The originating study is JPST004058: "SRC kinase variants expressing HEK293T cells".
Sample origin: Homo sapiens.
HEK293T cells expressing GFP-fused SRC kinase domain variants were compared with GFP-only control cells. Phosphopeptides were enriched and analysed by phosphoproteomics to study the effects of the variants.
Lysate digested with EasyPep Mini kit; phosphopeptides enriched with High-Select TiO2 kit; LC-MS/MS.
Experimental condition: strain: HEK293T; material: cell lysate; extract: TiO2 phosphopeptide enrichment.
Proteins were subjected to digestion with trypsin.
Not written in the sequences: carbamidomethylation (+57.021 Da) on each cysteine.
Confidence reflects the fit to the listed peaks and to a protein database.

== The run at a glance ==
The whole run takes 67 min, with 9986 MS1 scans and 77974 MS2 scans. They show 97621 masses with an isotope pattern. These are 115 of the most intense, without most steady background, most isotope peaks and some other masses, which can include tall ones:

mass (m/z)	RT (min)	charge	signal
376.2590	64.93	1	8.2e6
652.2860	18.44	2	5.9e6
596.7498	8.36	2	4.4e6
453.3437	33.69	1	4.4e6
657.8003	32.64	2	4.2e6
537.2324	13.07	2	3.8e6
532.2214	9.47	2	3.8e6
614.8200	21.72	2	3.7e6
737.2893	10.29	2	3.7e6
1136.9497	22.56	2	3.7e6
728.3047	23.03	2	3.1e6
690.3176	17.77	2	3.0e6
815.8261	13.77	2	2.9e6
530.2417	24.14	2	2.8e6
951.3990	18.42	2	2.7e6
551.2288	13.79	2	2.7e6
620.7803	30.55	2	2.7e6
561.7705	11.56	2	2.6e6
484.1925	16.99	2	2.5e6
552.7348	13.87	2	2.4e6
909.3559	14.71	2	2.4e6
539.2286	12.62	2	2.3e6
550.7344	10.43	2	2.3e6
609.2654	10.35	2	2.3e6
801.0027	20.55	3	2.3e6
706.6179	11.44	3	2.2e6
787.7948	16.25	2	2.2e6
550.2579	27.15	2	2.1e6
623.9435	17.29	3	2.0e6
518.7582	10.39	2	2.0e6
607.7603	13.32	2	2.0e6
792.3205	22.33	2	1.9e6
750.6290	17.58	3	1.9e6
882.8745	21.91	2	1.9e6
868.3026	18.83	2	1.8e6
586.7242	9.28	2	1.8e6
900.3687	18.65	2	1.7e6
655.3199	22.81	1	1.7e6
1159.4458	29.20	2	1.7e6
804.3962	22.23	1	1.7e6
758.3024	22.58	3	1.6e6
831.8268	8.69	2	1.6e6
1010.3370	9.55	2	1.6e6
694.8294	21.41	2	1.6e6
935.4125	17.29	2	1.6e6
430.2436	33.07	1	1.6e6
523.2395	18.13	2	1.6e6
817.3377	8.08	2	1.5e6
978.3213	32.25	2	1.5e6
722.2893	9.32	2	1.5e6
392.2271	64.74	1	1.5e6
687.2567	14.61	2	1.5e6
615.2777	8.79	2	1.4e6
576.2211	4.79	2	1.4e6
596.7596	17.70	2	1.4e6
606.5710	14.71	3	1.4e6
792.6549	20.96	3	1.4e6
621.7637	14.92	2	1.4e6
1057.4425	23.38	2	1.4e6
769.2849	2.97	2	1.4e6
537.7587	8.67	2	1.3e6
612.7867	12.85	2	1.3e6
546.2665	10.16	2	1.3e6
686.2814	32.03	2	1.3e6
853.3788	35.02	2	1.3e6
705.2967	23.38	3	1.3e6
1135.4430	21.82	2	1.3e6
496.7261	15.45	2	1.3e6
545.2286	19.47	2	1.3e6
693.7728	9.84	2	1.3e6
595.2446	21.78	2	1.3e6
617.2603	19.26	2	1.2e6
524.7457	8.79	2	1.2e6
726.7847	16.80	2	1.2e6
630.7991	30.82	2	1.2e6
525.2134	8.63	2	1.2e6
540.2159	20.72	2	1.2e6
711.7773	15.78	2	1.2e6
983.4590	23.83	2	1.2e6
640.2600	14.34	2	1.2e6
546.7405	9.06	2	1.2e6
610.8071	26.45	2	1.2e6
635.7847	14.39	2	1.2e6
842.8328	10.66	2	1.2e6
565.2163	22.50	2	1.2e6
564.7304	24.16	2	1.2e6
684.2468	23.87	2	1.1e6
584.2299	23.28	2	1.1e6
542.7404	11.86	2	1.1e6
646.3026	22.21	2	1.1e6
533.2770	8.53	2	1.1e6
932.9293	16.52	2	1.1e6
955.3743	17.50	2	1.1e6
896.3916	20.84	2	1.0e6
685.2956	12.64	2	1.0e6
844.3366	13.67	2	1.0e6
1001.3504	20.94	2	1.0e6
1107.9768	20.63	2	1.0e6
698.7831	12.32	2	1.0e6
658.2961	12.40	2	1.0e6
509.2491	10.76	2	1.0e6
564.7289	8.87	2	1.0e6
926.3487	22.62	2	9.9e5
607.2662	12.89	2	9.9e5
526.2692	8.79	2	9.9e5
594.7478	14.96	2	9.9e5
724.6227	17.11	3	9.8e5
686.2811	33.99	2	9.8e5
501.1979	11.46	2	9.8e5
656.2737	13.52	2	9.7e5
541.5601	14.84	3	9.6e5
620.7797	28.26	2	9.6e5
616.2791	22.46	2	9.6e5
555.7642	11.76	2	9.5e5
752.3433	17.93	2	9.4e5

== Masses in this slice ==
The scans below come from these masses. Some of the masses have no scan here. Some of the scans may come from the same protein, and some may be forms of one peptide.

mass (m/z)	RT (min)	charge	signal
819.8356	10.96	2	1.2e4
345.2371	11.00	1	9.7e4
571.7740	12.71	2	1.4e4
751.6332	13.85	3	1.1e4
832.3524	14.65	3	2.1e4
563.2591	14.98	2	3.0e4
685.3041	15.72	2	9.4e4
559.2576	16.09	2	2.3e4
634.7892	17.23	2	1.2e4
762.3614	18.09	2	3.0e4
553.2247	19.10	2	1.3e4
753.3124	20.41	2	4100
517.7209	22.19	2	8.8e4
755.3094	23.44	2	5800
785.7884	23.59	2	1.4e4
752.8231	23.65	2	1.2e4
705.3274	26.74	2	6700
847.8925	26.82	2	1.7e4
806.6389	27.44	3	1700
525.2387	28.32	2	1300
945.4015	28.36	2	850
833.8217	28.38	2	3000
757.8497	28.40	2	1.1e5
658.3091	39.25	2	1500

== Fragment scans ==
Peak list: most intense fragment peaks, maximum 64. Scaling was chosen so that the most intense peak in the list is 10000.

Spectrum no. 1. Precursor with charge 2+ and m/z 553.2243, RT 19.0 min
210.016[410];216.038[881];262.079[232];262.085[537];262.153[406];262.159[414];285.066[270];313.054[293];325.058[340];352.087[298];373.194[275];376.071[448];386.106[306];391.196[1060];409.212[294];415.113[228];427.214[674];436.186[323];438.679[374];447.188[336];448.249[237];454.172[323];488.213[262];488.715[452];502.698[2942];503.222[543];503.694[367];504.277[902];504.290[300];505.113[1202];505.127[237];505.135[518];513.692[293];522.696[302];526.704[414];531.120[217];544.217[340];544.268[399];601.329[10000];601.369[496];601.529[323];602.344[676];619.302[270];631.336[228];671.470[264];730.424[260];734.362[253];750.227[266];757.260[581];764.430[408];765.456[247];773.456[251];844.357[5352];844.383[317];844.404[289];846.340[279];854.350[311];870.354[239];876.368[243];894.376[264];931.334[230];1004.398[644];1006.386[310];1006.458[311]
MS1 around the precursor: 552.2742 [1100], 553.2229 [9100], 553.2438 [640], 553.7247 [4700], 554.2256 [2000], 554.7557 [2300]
What it could be: {"TCY[+79.9663]PLESR": "firm"}
Annotated peaks: 262.085 b2 | 262.153 y2 | 391.196 y3 | 454.172 internal Y[+79.9663]PL | 502.698 y7(2+) | 504.277 y4 | 505.113 b3 | 544.217 precursor-H2O(2+) | 601.329 y5 | 844.357 y6 | 931.334 b7 | 1004.398 y7

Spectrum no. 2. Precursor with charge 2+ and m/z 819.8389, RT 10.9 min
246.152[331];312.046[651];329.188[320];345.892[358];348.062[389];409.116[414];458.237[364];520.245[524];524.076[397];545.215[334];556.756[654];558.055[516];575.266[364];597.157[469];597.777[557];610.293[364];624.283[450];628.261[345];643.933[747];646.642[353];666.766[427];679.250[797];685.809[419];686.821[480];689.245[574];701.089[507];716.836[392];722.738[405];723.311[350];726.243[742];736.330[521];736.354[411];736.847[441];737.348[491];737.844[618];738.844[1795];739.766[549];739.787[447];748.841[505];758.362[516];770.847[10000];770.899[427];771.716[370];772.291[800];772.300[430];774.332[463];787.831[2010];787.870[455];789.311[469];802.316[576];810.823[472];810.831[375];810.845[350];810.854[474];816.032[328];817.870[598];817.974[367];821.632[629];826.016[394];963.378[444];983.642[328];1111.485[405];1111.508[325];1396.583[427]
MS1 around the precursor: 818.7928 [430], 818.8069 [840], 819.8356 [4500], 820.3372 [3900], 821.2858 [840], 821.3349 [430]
What it could be: {"S[+79.9663]TSATDTHHVEM[+15.9949]AR": "good"}
Annotated peaks: 246.152 y2 | 409.116 b4-H2O | 545.215 b6-H3PO4 | 597.777 y10-H2O(2+) | 685.809 y12(2+) | 726.243 b7-H2O | 736.330 y13(2+) | 758.362 y6 | 770.847 precursor-H3PO4(2+) | 787.831 precursor-CH4SO(2+) | 810.831 precursor-H2O(2+) | 1111.485 y9

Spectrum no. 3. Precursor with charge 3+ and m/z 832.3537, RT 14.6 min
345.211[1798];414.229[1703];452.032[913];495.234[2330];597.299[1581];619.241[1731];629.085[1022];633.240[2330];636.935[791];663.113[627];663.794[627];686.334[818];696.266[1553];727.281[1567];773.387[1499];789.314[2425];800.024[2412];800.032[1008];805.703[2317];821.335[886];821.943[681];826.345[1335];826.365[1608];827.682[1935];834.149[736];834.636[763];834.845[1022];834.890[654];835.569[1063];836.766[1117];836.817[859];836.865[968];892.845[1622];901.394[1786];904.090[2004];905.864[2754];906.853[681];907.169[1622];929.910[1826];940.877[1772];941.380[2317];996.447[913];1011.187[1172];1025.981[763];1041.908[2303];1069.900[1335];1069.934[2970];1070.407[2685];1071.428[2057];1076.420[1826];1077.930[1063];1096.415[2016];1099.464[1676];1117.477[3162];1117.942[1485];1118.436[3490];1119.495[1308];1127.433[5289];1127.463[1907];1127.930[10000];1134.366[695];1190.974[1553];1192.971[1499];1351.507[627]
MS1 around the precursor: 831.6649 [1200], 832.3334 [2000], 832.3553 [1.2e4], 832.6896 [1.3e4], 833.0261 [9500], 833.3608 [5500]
What it could be: {"IKNGSN[+0.9840]PETTTS[+79.9663]GGCHSPEDTPK": "speculative", "IKN[+0.9840]GSNPETTTS[+79.9663]GGCHSPEDTPK": "speculative"}
Annotated peaks under the best match: 345.211 y3 | 597.299 b6-H2O | 686.334 y6 | 826.345 precursor-H2O(3+) | 940.877 y17(2+) | 941.380 y17(2+) M+1 | 1041.908 y19(2+) | 1070.407 y20(2+) | 1117.942 b21-NH3(2+) | 1118.436 y21-H2O(2+) | 1127.433 y21(2+) | 1127.463 y10 | 1127.930 y21(2+) M+1 | 1351.507 y12

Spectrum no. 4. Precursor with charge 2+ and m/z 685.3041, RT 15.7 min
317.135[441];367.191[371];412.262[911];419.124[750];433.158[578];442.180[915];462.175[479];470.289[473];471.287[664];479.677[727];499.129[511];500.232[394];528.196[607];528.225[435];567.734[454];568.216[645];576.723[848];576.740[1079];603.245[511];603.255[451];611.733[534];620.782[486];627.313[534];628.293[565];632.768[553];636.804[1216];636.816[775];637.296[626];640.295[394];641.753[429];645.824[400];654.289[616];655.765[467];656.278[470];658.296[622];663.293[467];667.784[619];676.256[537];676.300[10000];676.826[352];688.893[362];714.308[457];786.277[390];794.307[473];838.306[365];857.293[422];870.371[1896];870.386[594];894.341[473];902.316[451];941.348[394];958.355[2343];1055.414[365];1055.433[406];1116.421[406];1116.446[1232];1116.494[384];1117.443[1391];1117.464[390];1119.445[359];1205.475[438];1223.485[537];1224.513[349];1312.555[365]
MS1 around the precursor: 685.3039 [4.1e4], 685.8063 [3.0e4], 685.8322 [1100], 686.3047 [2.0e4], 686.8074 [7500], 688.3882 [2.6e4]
What it could be: {"RPMDGTY[+79.9663]GPPAK": "firm"}
Annotated peaks: 367.191 b3-H2O | 412.262 y4 | 479.677 b8(2+) | 500.232 b4 | 528.196 b9(2+) | 567.734 b10-H2O(2+) | 568.216 b10-NH3(2+) | 576.723 b10(2+) | 603.245 b11-H2O(2+) | 640.295 b6-H2O | 658.296 b6 | 676.300 precursor-H2O(2+) | 870.371 y8 | 958.355 b8 | 1055.414 b9 | 1116.446 y10 | 1117.443 y10 M+1 | 1205.475 b11-H2O | 1223.485 b11

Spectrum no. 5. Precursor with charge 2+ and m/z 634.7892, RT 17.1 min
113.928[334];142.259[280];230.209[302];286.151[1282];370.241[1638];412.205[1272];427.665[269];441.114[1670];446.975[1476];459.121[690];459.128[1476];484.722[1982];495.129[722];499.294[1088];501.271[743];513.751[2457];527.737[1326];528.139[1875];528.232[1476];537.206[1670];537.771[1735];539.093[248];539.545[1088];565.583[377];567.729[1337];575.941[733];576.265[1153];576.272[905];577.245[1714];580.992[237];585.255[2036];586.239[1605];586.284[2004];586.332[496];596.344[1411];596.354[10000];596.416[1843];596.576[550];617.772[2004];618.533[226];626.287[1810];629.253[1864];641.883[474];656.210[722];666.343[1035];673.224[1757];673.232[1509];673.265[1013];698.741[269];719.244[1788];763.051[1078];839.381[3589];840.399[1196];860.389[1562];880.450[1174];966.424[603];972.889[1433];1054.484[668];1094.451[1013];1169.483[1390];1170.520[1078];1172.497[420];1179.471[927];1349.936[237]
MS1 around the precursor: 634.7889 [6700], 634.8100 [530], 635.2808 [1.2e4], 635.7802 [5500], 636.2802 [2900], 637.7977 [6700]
What it could be: {"VDSQY[+79.9663]PPVQR": "firm"}
Annotated peaks: 286.151 y2-NH3 | 441.114 internal SQY[+79.9663]-H2O | 459.128 internal SQY[+79.9663] | 499.294 y4 | 527.737 y8(2+) | 585.255 y9(2+) | 596.354 y5 | 673.224 b5 | 839.381 y6 | 1054.484 y8 | 1094.451 b9 | 1169.483 y9

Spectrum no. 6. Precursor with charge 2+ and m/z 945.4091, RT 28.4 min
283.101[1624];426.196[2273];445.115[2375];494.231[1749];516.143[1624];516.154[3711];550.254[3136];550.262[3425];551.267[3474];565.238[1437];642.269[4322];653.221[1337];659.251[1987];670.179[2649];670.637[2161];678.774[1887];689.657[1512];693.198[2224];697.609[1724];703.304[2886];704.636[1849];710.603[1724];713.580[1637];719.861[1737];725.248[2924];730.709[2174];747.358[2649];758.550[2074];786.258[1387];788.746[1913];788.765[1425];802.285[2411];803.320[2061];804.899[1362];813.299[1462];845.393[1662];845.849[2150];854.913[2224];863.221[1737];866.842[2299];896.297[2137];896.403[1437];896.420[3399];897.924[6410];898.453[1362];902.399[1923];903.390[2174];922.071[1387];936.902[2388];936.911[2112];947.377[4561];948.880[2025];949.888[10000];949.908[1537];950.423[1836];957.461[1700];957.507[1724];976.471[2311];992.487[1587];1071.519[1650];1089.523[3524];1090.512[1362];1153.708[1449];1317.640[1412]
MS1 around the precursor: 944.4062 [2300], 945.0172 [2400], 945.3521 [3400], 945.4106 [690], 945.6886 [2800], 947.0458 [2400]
What it could be: {"NSY[+79.9663]AGLDPSNQIGSGSSR": "fair", "NS[+79.9663]YAGLDPSNQIGSGSSR": "speculative"}
Annotated peaks under the best match: 445.115 b3 | 516.154 b4 | 550.262 y6 | 896.420 precursor-H3PO4(2+) | 936.902 precursor-NH3(2+) | 992.487 y10 | 1071.519 y11-H2O | 1089.523 y11 | 1317.640 y13

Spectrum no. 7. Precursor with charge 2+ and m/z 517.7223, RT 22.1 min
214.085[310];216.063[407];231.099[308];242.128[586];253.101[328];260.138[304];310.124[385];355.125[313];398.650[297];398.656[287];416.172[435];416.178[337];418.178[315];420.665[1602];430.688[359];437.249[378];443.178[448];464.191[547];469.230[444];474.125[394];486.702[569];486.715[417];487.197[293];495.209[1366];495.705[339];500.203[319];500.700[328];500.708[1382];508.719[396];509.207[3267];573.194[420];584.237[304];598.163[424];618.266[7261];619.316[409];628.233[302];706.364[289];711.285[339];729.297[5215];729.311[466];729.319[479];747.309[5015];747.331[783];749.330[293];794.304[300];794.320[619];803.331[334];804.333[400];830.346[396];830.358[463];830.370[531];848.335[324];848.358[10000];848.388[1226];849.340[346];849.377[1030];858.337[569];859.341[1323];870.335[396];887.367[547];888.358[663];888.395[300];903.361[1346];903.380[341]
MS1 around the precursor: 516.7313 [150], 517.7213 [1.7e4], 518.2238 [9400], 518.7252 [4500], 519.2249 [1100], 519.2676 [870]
What it could be: {"WTETY[+79.9663]VR": "good"}
Annotated peaks: 231.099 internal TE | 260.138 a2 | 416.172 y6-NH3(2+) | 474.125 internal ETY[+79.9663] | 508.719 precursor-H2O(2+) | 509.207 precursor-NH3(2+) | 573.194 internal ETY[+79.9663]V | 618.266 y4 | 729.297 y5-H2O | 747.309 y5 | 830.346 y6-H2O | 848.358 y6

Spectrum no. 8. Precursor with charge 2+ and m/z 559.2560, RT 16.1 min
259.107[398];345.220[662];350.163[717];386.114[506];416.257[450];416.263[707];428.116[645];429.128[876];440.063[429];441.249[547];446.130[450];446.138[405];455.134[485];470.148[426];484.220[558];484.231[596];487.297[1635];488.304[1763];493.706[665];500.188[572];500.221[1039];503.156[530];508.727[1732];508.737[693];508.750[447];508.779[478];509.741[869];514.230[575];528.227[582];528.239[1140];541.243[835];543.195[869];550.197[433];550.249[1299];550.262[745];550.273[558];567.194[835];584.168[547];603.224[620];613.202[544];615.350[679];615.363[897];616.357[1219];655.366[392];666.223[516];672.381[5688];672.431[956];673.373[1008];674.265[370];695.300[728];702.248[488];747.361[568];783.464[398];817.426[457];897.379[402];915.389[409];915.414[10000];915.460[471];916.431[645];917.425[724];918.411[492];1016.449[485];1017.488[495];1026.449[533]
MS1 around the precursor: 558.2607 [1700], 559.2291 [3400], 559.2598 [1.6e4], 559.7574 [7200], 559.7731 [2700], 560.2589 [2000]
What it could be: {"TTY[+79.9663]GGAAAAVR": "firm"}
Annotated peaks: 345.220 y3 | 416.263 y4 | 428.116 b3-H2O | 446.130 b3 | 487.297 y5 | 500.221 y10-NH3(2+) | 503.156 b4 | 508.727 y10(2+) | 550.249 precursor-H2O(2+) | 613.202 b6-H2O | 615.363 y7 | 672.381 y8 | 702.248 b7 | 915.414 y9 | 1016.449 y10

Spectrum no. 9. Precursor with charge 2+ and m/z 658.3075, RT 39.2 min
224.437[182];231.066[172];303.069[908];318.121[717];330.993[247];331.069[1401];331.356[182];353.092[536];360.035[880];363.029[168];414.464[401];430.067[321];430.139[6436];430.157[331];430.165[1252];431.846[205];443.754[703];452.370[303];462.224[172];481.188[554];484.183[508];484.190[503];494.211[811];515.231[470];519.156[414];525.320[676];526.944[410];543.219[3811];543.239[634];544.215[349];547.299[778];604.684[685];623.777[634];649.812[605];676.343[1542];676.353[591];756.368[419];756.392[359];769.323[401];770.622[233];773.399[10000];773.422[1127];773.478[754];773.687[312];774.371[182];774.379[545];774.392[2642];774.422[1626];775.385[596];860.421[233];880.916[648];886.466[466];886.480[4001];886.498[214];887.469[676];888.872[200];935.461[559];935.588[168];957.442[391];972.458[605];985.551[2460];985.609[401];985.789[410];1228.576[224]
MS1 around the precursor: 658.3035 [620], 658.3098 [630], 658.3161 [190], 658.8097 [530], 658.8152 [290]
What it could be: {"SY[+79.9663]VLPEVICR": "firm"}
Annotated peaks: 303.069 a2 | 318.121 y2-NH3 | 331.069 b2 | 430.139 b3 | 543.219 b4 | 547.299 y4 | 676.343 y5 | 756.368 y6-NH3 | 769.323 b6 | 773.399 y6 | 886.480 y7 | 985.551 y8 | 1228.576 y9

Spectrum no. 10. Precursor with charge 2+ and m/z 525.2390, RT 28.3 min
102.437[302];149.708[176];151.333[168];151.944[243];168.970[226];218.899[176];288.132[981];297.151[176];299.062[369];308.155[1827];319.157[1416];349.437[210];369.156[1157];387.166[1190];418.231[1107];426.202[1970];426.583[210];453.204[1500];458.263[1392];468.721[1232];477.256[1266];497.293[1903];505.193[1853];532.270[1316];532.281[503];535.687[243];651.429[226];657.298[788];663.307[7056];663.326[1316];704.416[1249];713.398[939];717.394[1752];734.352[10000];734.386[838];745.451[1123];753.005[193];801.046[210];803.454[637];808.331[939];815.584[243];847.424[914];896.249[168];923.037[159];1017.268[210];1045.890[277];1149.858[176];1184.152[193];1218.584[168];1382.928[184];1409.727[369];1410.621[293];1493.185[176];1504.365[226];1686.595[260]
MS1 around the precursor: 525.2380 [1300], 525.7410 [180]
What it could be: {"EWAMNVGDK": "firm"}
Annotated peaks: 288.132 a2 | 319.157 y3 | 369.156 b3-H2O | 387.166 b3 | 418.231 y4 | 532.270 y5 | 663.307 y6 | 734.352 y7

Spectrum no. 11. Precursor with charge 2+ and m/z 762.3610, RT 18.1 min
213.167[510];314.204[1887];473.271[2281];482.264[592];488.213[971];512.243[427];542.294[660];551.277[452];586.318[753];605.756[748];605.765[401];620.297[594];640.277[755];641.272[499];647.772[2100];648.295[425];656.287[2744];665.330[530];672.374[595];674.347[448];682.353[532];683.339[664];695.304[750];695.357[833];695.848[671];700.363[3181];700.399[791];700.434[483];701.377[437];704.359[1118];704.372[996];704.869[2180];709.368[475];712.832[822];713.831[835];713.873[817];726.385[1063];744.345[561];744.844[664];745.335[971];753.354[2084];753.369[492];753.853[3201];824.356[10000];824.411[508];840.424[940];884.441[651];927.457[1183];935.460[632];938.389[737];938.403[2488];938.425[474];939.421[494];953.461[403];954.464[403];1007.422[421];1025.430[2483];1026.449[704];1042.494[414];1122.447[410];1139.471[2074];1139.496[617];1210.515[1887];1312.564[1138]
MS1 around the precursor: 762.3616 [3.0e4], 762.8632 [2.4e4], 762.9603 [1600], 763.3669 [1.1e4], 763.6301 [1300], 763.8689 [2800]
What it could be: {"VLTANSNPSS[+79.9663]PSAAK": "firm"}
Annotated peaks: 314.204 b3 | 473.271 y5 | 482.264 b5-NH3 | 542.294 y6-H3PO4 | 586.318 b6 | 605.756 y12(2+) | 640.277 y6 | 647.772 y13-NH3(2+) | 656.287 y13(2+) | 682.353 b7-H2O | 683.339 b7-NH3 | 700.363 b7 | 712.832 y14(2+) | 726.385 y8-H3PO4 | 753.354 precursor-H2O(2+) | 753.853 precursor-NH3(2+) | 824.356 y8 | 840.424 y9-H3PO4 | 884.441 b9 | 927.457 y10-H3PO4 | 938.403 y9 | 953.461 b10-H3PO4 | 954.464 b10-H3PO4 M+1 | 1007.422 y10-H2O | 1025.430 y10 | 1122.447 y11-NH3 | 1139.471 y11 | 1210.515 y12

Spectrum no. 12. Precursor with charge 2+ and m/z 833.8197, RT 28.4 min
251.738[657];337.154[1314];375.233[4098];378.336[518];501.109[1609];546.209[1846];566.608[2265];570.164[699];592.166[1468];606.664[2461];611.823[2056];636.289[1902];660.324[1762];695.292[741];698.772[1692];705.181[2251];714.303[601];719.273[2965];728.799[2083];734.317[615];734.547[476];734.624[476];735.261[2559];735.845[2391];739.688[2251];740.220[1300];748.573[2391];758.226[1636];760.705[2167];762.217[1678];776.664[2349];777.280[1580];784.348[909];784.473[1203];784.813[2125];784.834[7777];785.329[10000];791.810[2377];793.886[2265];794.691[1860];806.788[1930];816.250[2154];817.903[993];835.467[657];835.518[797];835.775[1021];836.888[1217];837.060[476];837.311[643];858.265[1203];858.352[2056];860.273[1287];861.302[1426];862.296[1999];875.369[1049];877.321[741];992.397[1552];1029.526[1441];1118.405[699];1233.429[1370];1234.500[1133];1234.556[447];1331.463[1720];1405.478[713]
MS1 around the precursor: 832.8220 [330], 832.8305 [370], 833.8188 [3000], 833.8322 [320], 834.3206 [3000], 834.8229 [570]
What it could be: {"AQHPDY[+79.9663]S[+79.9663]FGELSR": "fair", "AQHPDY[+79.9663]SFGELS[+79.9663]R": "speculative"}
Annotated peaks under the best match: 375.233 y3 | 784.834 precursor-H3PO4(2+) | 785.329 precursor-H3PO4(2+) M+1 | 858.352 y7-NH3 | 861.302 b7-H3PO4 | 875.369 y7 | 1118.405 y8 | 1233.429 y9 | 1405.478 b11

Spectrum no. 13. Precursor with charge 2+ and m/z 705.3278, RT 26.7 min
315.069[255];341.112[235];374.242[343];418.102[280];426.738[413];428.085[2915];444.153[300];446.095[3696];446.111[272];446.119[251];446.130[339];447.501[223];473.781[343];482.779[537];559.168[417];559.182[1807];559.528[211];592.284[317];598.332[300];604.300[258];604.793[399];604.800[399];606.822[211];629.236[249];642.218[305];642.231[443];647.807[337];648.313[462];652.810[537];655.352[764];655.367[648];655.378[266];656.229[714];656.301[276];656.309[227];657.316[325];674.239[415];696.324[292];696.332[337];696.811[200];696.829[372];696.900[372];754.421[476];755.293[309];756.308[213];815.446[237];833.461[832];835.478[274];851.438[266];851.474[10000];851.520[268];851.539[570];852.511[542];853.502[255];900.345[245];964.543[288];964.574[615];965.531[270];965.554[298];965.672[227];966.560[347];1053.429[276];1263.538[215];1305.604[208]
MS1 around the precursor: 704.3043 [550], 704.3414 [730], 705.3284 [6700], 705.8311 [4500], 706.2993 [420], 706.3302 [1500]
What it could be: {"DSY[+79.9663]LPVGSHNLK": "firm"}
Annotated peaks: 374.242 y3 | 418.102 a3 | 428.085 b3-H2O | 444.153 internal SY[+79.9663]L | 446.095 b3 | 473.781 y9-H2O(2+) | 482.779 y9(2+) | 559.182 b4 | 592.284 internal PVGSHN | 598.332 y5 | 604.300 y10(2+) | 647.807 y11(2+) | 648.313 y11(2+) M+1 | 655.352 y6 | 656.229 b5 | 696.324 precursor-H2O(2+) | 696.811 precursor-NH3(2+) | 696.829 precursor-H2O(2+) M+1 | 754.421 y7 | 755.293 b6 | 833.461 y8-H2O | 851.474 y8 | 964.543 y9 | 965.554 y9 M+1 | 966.560 y9 M+2 | 1263.538 b11

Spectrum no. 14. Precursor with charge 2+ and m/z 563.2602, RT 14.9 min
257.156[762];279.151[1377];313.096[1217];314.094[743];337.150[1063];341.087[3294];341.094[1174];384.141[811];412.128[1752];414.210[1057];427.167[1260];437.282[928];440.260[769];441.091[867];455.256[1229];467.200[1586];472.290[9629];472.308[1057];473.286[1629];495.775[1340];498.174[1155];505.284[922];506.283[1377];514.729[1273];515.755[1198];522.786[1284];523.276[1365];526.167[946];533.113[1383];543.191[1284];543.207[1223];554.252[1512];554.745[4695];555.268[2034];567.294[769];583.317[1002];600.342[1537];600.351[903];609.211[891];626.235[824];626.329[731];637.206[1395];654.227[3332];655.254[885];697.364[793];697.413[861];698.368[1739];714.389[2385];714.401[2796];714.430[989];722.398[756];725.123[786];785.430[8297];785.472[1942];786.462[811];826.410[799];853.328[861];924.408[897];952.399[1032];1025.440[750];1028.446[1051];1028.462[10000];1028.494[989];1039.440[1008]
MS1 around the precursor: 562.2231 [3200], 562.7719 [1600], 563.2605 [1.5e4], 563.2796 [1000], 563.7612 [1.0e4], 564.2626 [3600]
What it could be: {"PY[+79.9663]ANQPTVR": "firm"}
Annotated peaks: 257.156 y2-NH3 | 313.096 a2 | 341.087 b2 | 412.128 b3 | 455.256 y4-NH3 | 472.290 y4 | 498.174 a4 | 514.729 y8(2+) | 526.167 b4 | 554.252 precursor-H2O(2+) | 554.745 precursor-NH3(2+) | 583.317 y5-NH3 | 600.351 y5 | 626.235 a5 | 637.206 b5-NH3 | 654.227 b5 | 697.364 y6-NH3 | 714.389 y6 | 785.430 y7 | 1028.462 y8

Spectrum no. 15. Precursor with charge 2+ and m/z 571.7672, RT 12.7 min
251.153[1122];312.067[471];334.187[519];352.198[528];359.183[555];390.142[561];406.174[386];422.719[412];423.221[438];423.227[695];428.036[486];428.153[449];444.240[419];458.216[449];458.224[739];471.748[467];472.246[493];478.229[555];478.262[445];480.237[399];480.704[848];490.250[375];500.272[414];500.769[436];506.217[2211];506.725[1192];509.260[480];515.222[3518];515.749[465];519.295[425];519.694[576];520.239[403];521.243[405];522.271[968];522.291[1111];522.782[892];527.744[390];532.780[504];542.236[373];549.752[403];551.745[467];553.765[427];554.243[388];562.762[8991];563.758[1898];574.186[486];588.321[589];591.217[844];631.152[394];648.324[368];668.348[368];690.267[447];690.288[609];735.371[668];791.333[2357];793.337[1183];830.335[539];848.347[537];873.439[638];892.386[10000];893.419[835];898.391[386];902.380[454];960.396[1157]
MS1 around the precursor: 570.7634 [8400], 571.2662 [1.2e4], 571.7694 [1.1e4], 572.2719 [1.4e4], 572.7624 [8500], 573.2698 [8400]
What it could be: {"IHTTVNSY[+79.9663]K": "firm"}
Annotated peaks: 251.153 b2 | 334.187 b3-H2O | 352.198 b3 | 390.142 y2 | 506.217 y8-H2O(2+) | 515.222 y8(2+) | 522.782 precursor-H3PO4(2+) | 562.762 precursor-H2O(2+) | 574.186 y4-NH3 | 591.217 y4 | 690.288 y5 | 735.371 b7-H2O | 791.333 y6 | 892.386 y7

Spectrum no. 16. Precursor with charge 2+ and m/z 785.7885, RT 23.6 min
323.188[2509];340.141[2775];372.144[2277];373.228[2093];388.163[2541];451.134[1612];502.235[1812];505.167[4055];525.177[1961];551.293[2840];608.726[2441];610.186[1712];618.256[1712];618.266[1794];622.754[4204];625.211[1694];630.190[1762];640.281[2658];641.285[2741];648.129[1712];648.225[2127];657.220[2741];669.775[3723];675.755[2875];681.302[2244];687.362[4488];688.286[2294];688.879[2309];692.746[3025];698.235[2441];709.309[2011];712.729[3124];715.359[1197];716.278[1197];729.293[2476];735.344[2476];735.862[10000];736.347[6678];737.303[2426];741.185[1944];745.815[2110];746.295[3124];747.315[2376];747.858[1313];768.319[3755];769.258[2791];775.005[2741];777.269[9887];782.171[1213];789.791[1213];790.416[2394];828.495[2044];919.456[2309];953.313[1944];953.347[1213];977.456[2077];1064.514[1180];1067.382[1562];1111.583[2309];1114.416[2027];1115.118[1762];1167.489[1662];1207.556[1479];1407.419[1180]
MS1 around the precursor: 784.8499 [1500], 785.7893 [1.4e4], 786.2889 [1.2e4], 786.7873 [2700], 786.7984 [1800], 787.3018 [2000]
What it could be: {"WAEY[+79.9663]HADIY[+79.9663]DK": "firm"}
Annotated peaks: 505.167 y3 | 618.256 y4 | 630.190 b4 | 648.225 y9-H2O(2+) | 657.220 y9(2+) | 692.746 y10(2+) | 712.729 b10(2+) | 777.269 precursor-NH3(2+) | 953.313 b7

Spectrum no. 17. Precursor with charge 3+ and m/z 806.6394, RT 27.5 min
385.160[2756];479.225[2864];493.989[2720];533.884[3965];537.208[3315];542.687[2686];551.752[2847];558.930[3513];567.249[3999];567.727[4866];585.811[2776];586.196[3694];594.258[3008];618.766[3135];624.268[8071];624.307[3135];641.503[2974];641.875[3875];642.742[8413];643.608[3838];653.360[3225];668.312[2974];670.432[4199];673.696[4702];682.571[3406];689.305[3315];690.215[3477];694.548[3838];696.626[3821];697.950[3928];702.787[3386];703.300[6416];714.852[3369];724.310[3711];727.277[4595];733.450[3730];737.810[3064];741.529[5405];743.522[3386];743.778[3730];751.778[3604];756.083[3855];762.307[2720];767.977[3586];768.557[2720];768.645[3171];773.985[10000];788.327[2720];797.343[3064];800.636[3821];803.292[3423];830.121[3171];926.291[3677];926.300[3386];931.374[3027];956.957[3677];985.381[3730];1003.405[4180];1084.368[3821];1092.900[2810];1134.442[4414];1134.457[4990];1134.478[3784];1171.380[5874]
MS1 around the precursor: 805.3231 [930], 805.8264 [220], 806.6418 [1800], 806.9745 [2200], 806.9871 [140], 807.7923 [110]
What it could be: {"RDDIEDGDSMISSATSDT[+79.9663]GS[+79.9663]AK": "tentative", "RDDIEDGDSMISSATS[+79.9663]DT[+79.9663]GSAK": "speculative", "RDDIEDGDSMISSATS[+79.9663]DTGS[+79.9663]AK": "speculative"}
Annotated peaks under the best match: 537.208 y11-H3PO4(2+) | 542.687 y10(2+) | 567.727 b10(2+) | 586.196 y11(2+) | 624.268 b11(2+) | 642.742 y12(2+) | 702.787 b13-NH3(2+) | 727.277 b6-NH3 | 737.810 b14-H2O(2+) | 751.778 y14(2+) | 773.985 precursor-H3PO4(3+) | 788.327 b15-H2O(2+) | 797.343 b15(2+) | 800.636 precursor-H2O(3+) | 926.291 y8 | 985.381 b9-H2O | 1003.405 b9 | 1084.368 y10 | 1134.442 b10 | 1171.380 y11

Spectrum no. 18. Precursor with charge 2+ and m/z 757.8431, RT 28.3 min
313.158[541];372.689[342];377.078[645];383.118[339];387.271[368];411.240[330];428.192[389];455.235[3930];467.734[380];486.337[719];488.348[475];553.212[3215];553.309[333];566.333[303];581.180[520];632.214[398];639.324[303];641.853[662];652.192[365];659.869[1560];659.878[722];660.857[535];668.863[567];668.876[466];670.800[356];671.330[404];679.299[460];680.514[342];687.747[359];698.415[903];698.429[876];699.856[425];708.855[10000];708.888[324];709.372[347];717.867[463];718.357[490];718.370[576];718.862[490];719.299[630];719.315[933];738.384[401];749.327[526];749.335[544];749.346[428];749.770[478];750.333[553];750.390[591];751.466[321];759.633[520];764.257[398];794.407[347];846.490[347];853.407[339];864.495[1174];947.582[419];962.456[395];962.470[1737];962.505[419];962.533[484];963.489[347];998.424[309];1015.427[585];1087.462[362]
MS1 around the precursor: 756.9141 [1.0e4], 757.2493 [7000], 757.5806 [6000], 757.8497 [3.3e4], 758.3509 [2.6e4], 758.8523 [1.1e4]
What it could be: {"SRQT[+79.9663]PS[+79.9663]PDVVLR": "tentative", "S[+79.9663]RQTPS[+79.9663]PDVVLR": "speculative"}
Annotated peaks under the best match: 387.271 y3 | 455.235 b4-H3PO4 | 486.337 y4 | 553.212 b4 | 698.415 y6 | 708.855 precursor-H3PO4(2+) | 749.327 precursor-NH3(2+) | 864.495 y8-H3PO4 | 962.470 y8

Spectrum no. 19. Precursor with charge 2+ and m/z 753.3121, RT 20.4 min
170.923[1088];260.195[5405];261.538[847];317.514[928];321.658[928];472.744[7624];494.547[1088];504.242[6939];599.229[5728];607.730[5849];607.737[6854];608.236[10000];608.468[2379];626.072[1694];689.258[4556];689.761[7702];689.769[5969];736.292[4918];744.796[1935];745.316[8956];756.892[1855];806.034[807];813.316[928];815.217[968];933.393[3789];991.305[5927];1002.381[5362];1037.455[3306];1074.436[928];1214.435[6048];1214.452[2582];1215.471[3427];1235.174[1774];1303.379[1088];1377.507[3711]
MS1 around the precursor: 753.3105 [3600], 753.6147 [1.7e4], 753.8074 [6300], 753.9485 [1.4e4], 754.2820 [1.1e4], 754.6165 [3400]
What it could be: {"KYPDY[+79.9663]Y[+79.9663]QQIK": "good"}
Annotated peaks: 260.195 y2 | 504.242 b4 | 607.730 y8(2+) | 689.258 y9(2+) | 744.796 precursor-NH3(2+) | 1214.452 y8 | 1377.507 y9

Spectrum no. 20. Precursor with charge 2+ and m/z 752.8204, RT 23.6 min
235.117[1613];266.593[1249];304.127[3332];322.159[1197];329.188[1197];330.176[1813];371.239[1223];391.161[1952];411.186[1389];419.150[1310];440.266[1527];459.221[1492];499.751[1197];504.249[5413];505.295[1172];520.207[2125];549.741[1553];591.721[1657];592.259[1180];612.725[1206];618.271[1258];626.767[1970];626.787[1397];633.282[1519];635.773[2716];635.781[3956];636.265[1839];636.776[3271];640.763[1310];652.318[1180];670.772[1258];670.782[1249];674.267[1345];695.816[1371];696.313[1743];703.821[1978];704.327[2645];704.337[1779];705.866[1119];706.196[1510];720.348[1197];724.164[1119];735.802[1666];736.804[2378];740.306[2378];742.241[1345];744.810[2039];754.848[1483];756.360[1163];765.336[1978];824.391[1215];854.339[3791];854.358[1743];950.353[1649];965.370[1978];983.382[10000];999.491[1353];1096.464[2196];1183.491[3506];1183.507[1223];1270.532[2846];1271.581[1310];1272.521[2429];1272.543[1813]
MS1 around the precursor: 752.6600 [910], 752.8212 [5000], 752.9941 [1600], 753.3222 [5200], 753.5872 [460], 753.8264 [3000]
What it could be: {"FSSSIENSDS[+79.9663]PVR": "firm"}
Annotated peaks: 304.127 b3-H2O | 371.239 y3 | 391.161 b4-H2O | 440.266 y4-H3PO4 | 499.751 y9-H3PO4(2+) | 504.249 b5-H2O | 592.259 y10(2+) | 626.767 y11-H2O(2+) | 633.282 b6-H2O | 635.773 y11(2+) | 670.772 y12-NH3(2+) | 703.821 precursor-H3PO4(2+) | 704.327 precursor-H3PO4(2+) M+1 | 740.306 y6 | 756.360 y7-H3PO4 | 765.336 b7 | 854.339 y7 | 965.370 y8-H2O | 983.382 y8 | 1096.464 y9 | 1183.507 y10 | 1270.532 y11

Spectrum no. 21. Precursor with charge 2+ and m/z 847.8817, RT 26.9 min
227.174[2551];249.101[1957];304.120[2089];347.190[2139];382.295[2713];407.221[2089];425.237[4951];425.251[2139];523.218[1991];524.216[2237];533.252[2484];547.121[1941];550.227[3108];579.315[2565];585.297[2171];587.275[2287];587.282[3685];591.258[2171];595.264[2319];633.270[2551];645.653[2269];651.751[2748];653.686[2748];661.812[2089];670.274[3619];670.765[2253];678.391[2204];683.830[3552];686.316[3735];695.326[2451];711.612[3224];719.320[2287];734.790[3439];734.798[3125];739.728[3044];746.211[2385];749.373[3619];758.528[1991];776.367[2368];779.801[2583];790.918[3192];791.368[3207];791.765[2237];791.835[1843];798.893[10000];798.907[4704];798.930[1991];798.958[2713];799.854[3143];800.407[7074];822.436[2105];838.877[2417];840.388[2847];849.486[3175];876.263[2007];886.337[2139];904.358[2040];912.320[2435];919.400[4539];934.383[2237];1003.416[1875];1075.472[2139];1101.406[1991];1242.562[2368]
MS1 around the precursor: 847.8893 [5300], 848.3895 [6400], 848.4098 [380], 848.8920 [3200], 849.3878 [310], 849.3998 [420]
What it could be: {"LLES[+79.9663]PGVEAGEGEAEK": "firm"}
Annotated peaks: 227.174 b2 | 347.190 y3 | 425.237 b4-H3PO4 | 523.218 b4 | 533.252 y5 | 579.315 b6-H3PO4 | 670.274 y13(2+) | 678.391 b7-H3PO4 | 719.320 y7 | 734.798 y14(2+) | 776.367 b7 | 798.893 precursor-H3PO4(2+) | 838.877 precursor-H2O(2+) | 919.400 y9 | 1075.472 y11

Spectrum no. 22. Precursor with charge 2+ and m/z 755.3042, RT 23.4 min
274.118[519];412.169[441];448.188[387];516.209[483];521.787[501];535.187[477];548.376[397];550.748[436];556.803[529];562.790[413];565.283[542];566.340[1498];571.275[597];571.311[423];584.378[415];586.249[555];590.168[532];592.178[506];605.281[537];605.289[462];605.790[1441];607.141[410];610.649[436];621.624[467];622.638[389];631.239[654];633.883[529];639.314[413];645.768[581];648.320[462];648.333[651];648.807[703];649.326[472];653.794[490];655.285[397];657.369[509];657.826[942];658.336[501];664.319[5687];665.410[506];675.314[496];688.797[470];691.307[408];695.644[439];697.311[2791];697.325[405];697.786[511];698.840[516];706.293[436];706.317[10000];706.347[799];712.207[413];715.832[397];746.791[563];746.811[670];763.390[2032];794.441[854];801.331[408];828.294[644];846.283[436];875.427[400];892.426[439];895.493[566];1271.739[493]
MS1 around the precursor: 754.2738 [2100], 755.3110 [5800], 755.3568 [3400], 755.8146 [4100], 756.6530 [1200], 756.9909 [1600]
What it could be: {"DSS[+79.9663]FTEVPRS[+79.9663]PK": "good", "DS[+79.9663]SFTEVPRS[+79.9663]PK": "speculative"}
Annotated peaks under the best match: 521.787 y9-H3PO4(2+) | 566.340 y5-H3PO4 | 605.289 y10-H3PO4(2+) | 645.768 y10-NH3(2+) | 648.807 y11-H3PO4(2+) | 664.319 y5 | 665.410 y6-H3PO4 | 688.797 y11-H2O(2+) | 697.786 y11(2+) | 706.317 precursor-H3PO4(2+) | 746.791 precursor-NH3(2+) | 763.390 y6 | 794.441 y7-H3PO4 | 828.294 b7-H2O | 846.283 b7 | 892.426 y7 | 895.493 y8-H3PO4

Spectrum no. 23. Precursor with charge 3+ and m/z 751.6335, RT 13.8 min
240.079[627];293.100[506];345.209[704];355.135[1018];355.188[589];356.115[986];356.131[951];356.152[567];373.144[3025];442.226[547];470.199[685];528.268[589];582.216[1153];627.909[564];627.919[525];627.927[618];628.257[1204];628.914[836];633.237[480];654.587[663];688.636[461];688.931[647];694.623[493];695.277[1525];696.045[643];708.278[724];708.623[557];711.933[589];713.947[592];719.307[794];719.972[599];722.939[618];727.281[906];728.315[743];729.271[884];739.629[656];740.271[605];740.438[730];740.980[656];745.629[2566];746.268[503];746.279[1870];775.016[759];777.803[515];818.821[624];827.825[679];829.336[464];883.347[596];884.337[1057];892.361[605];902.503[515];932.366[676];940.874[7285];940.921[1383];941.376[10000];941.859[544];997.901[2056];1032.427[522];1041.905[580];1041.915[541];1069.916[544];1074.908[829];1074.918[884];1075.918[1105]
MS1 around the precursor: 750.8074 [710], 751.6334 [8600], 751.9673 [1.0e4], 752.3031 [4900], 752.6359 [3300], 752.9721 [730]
What it could be: {"NGSNPETTTSGGCHS[+79.9663]PEDTPK": "fair", "NGSNPETTTSGGCHSPEDT[+79.9663]PK": "speculative"}
Annotated peaks under the best match: 345.209 y3 | 355.135 b4-H2O | 356.115 b4-NH3 | 373.144 b4 | 442.226 y4-H2O | 470.199 b5 | 582.216 b6-NH3 | 728.315 y14-H3PO4(2+) | 745.629 precursor-H2O(3+) | 818.821 y15-H2O(2+) | 827.825 y15(2+) | 883.347 y16-H2O(2+) | 892.361 y16(2+) | 932.366 y17-NH3(2+) | 940.874 y17(2+) | 941.376 y17(2+) M+1 | 997.901 y18(2+) | 1069.916 y20(2+)

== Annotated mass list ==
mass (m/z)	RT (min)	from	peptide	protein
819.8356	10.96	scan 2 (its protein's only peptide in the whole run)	S[+79.9663]TSATDTHHVEM[+15.9949]AR	BCKDK (rests on one peptide)
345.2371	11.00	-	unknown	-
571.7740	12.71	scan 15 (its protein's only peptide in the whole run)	IHTTVNSY[+79.9663]K	ZNF724 (rests on one peptide)
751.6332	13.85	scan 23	NGSNPETTTSGGCHS[+79.9663]PEDTPK (site uncertain)	GOLGA2
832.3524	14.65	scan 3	IKNGSN[+0.9840]PETTTS[+79.9663]GGCHSPEDTPK (only a guess)	GOLGA2, if the peptide is right
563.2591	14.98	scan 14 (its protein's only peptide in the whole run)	PY[+79.9663]ANQPTVR	POLR2C (rests on one peptide)
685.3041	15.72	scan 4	RPMDGTY[+79.9663]GPPAK	ARID1A
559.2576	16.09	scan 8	TTY[+79.9663]GGAAAAVR	NUP153
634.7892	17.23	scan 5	VDSQY[+79.9663]PPVQR	NUP153
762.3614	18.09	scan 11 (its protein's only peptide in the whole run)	VLTANSNPSS[+79.9663]PSAAK	MRGBP (rests on one peptide)
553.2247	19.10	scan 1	TCY[+79.9663]PLESR	NUMA1
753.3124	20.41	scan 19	KYPDY[+79.9663]Y[+79.9663]QQIK	PBRM1
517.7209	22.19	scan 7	WTETY[+79.9663]VR	EIF3B
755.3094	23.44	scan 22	DSS[+79.9663]FTEVPRS[+79.9663]PK (site uncertain)	SVIL
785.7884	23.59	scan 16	WAEY[+79.9663]HADIY[+79.9663]DK	PHPT1
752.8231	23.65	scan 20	FSSSIENSDS[+79.9663]PVR	SVIL
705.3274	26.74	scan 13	DSY[+79.9663]LPVGSHNLK	POLE
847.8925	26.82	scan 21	LLES[+79.9663]PGVEAGEGEAEK	PPP1R18
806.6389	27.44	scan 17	RDDIEDGDSMISSATSDT[+79.9663]GS[+79.9663]AK (only a guess)	PBRM1, if the peptide is right
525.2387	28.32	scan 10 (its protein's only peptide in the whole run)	EWAMNVGDK	COMT (rests on one peptide)
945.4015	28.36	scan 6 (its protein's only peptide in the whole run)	NSY[+79.9663]AGLDPSNQIGSGSSR (site uncertain)	PCNX1 (rests on one peptide)
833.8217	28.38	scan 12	AQHPDY[+79.9663]S[+79.9663]FGELSR (site uncertain)	PBRM1
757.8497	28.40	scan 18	SRQT[+79.9663]PS[+79.9663]PDVVLR (site uncertain)	LIMCH1
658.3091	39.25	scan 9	SY[+79.9663]VLPEVICR	POLE

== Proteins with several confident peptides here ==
- Scans 5 and 8: 2 peptides of Nuclear pore complex protein Nup153 (NUP153, P49790). These scans cover residues 264-274 and 357-366 of its 1475 residues.
- Scans 9 and 13: 2 peptides of DNA polymerase epsilon catalytic subunit A (POLE, Q07864). These scans cover residues 414-425 and 2150-2159 of its 2286 residues.
- Scans 12 and 19: 2 peptides of Protein polybromo-1 (PBRM1, Q86U86). These scans cover residues 416-425 and 1399-1411 of its 1689 residues. Scan 17 may belong here too.
- Scans 20 and 22: 2 peptides of Supervillin (SVIL, O95425). These scans cover residues 236-247 and 911-923 of its 2214 residues.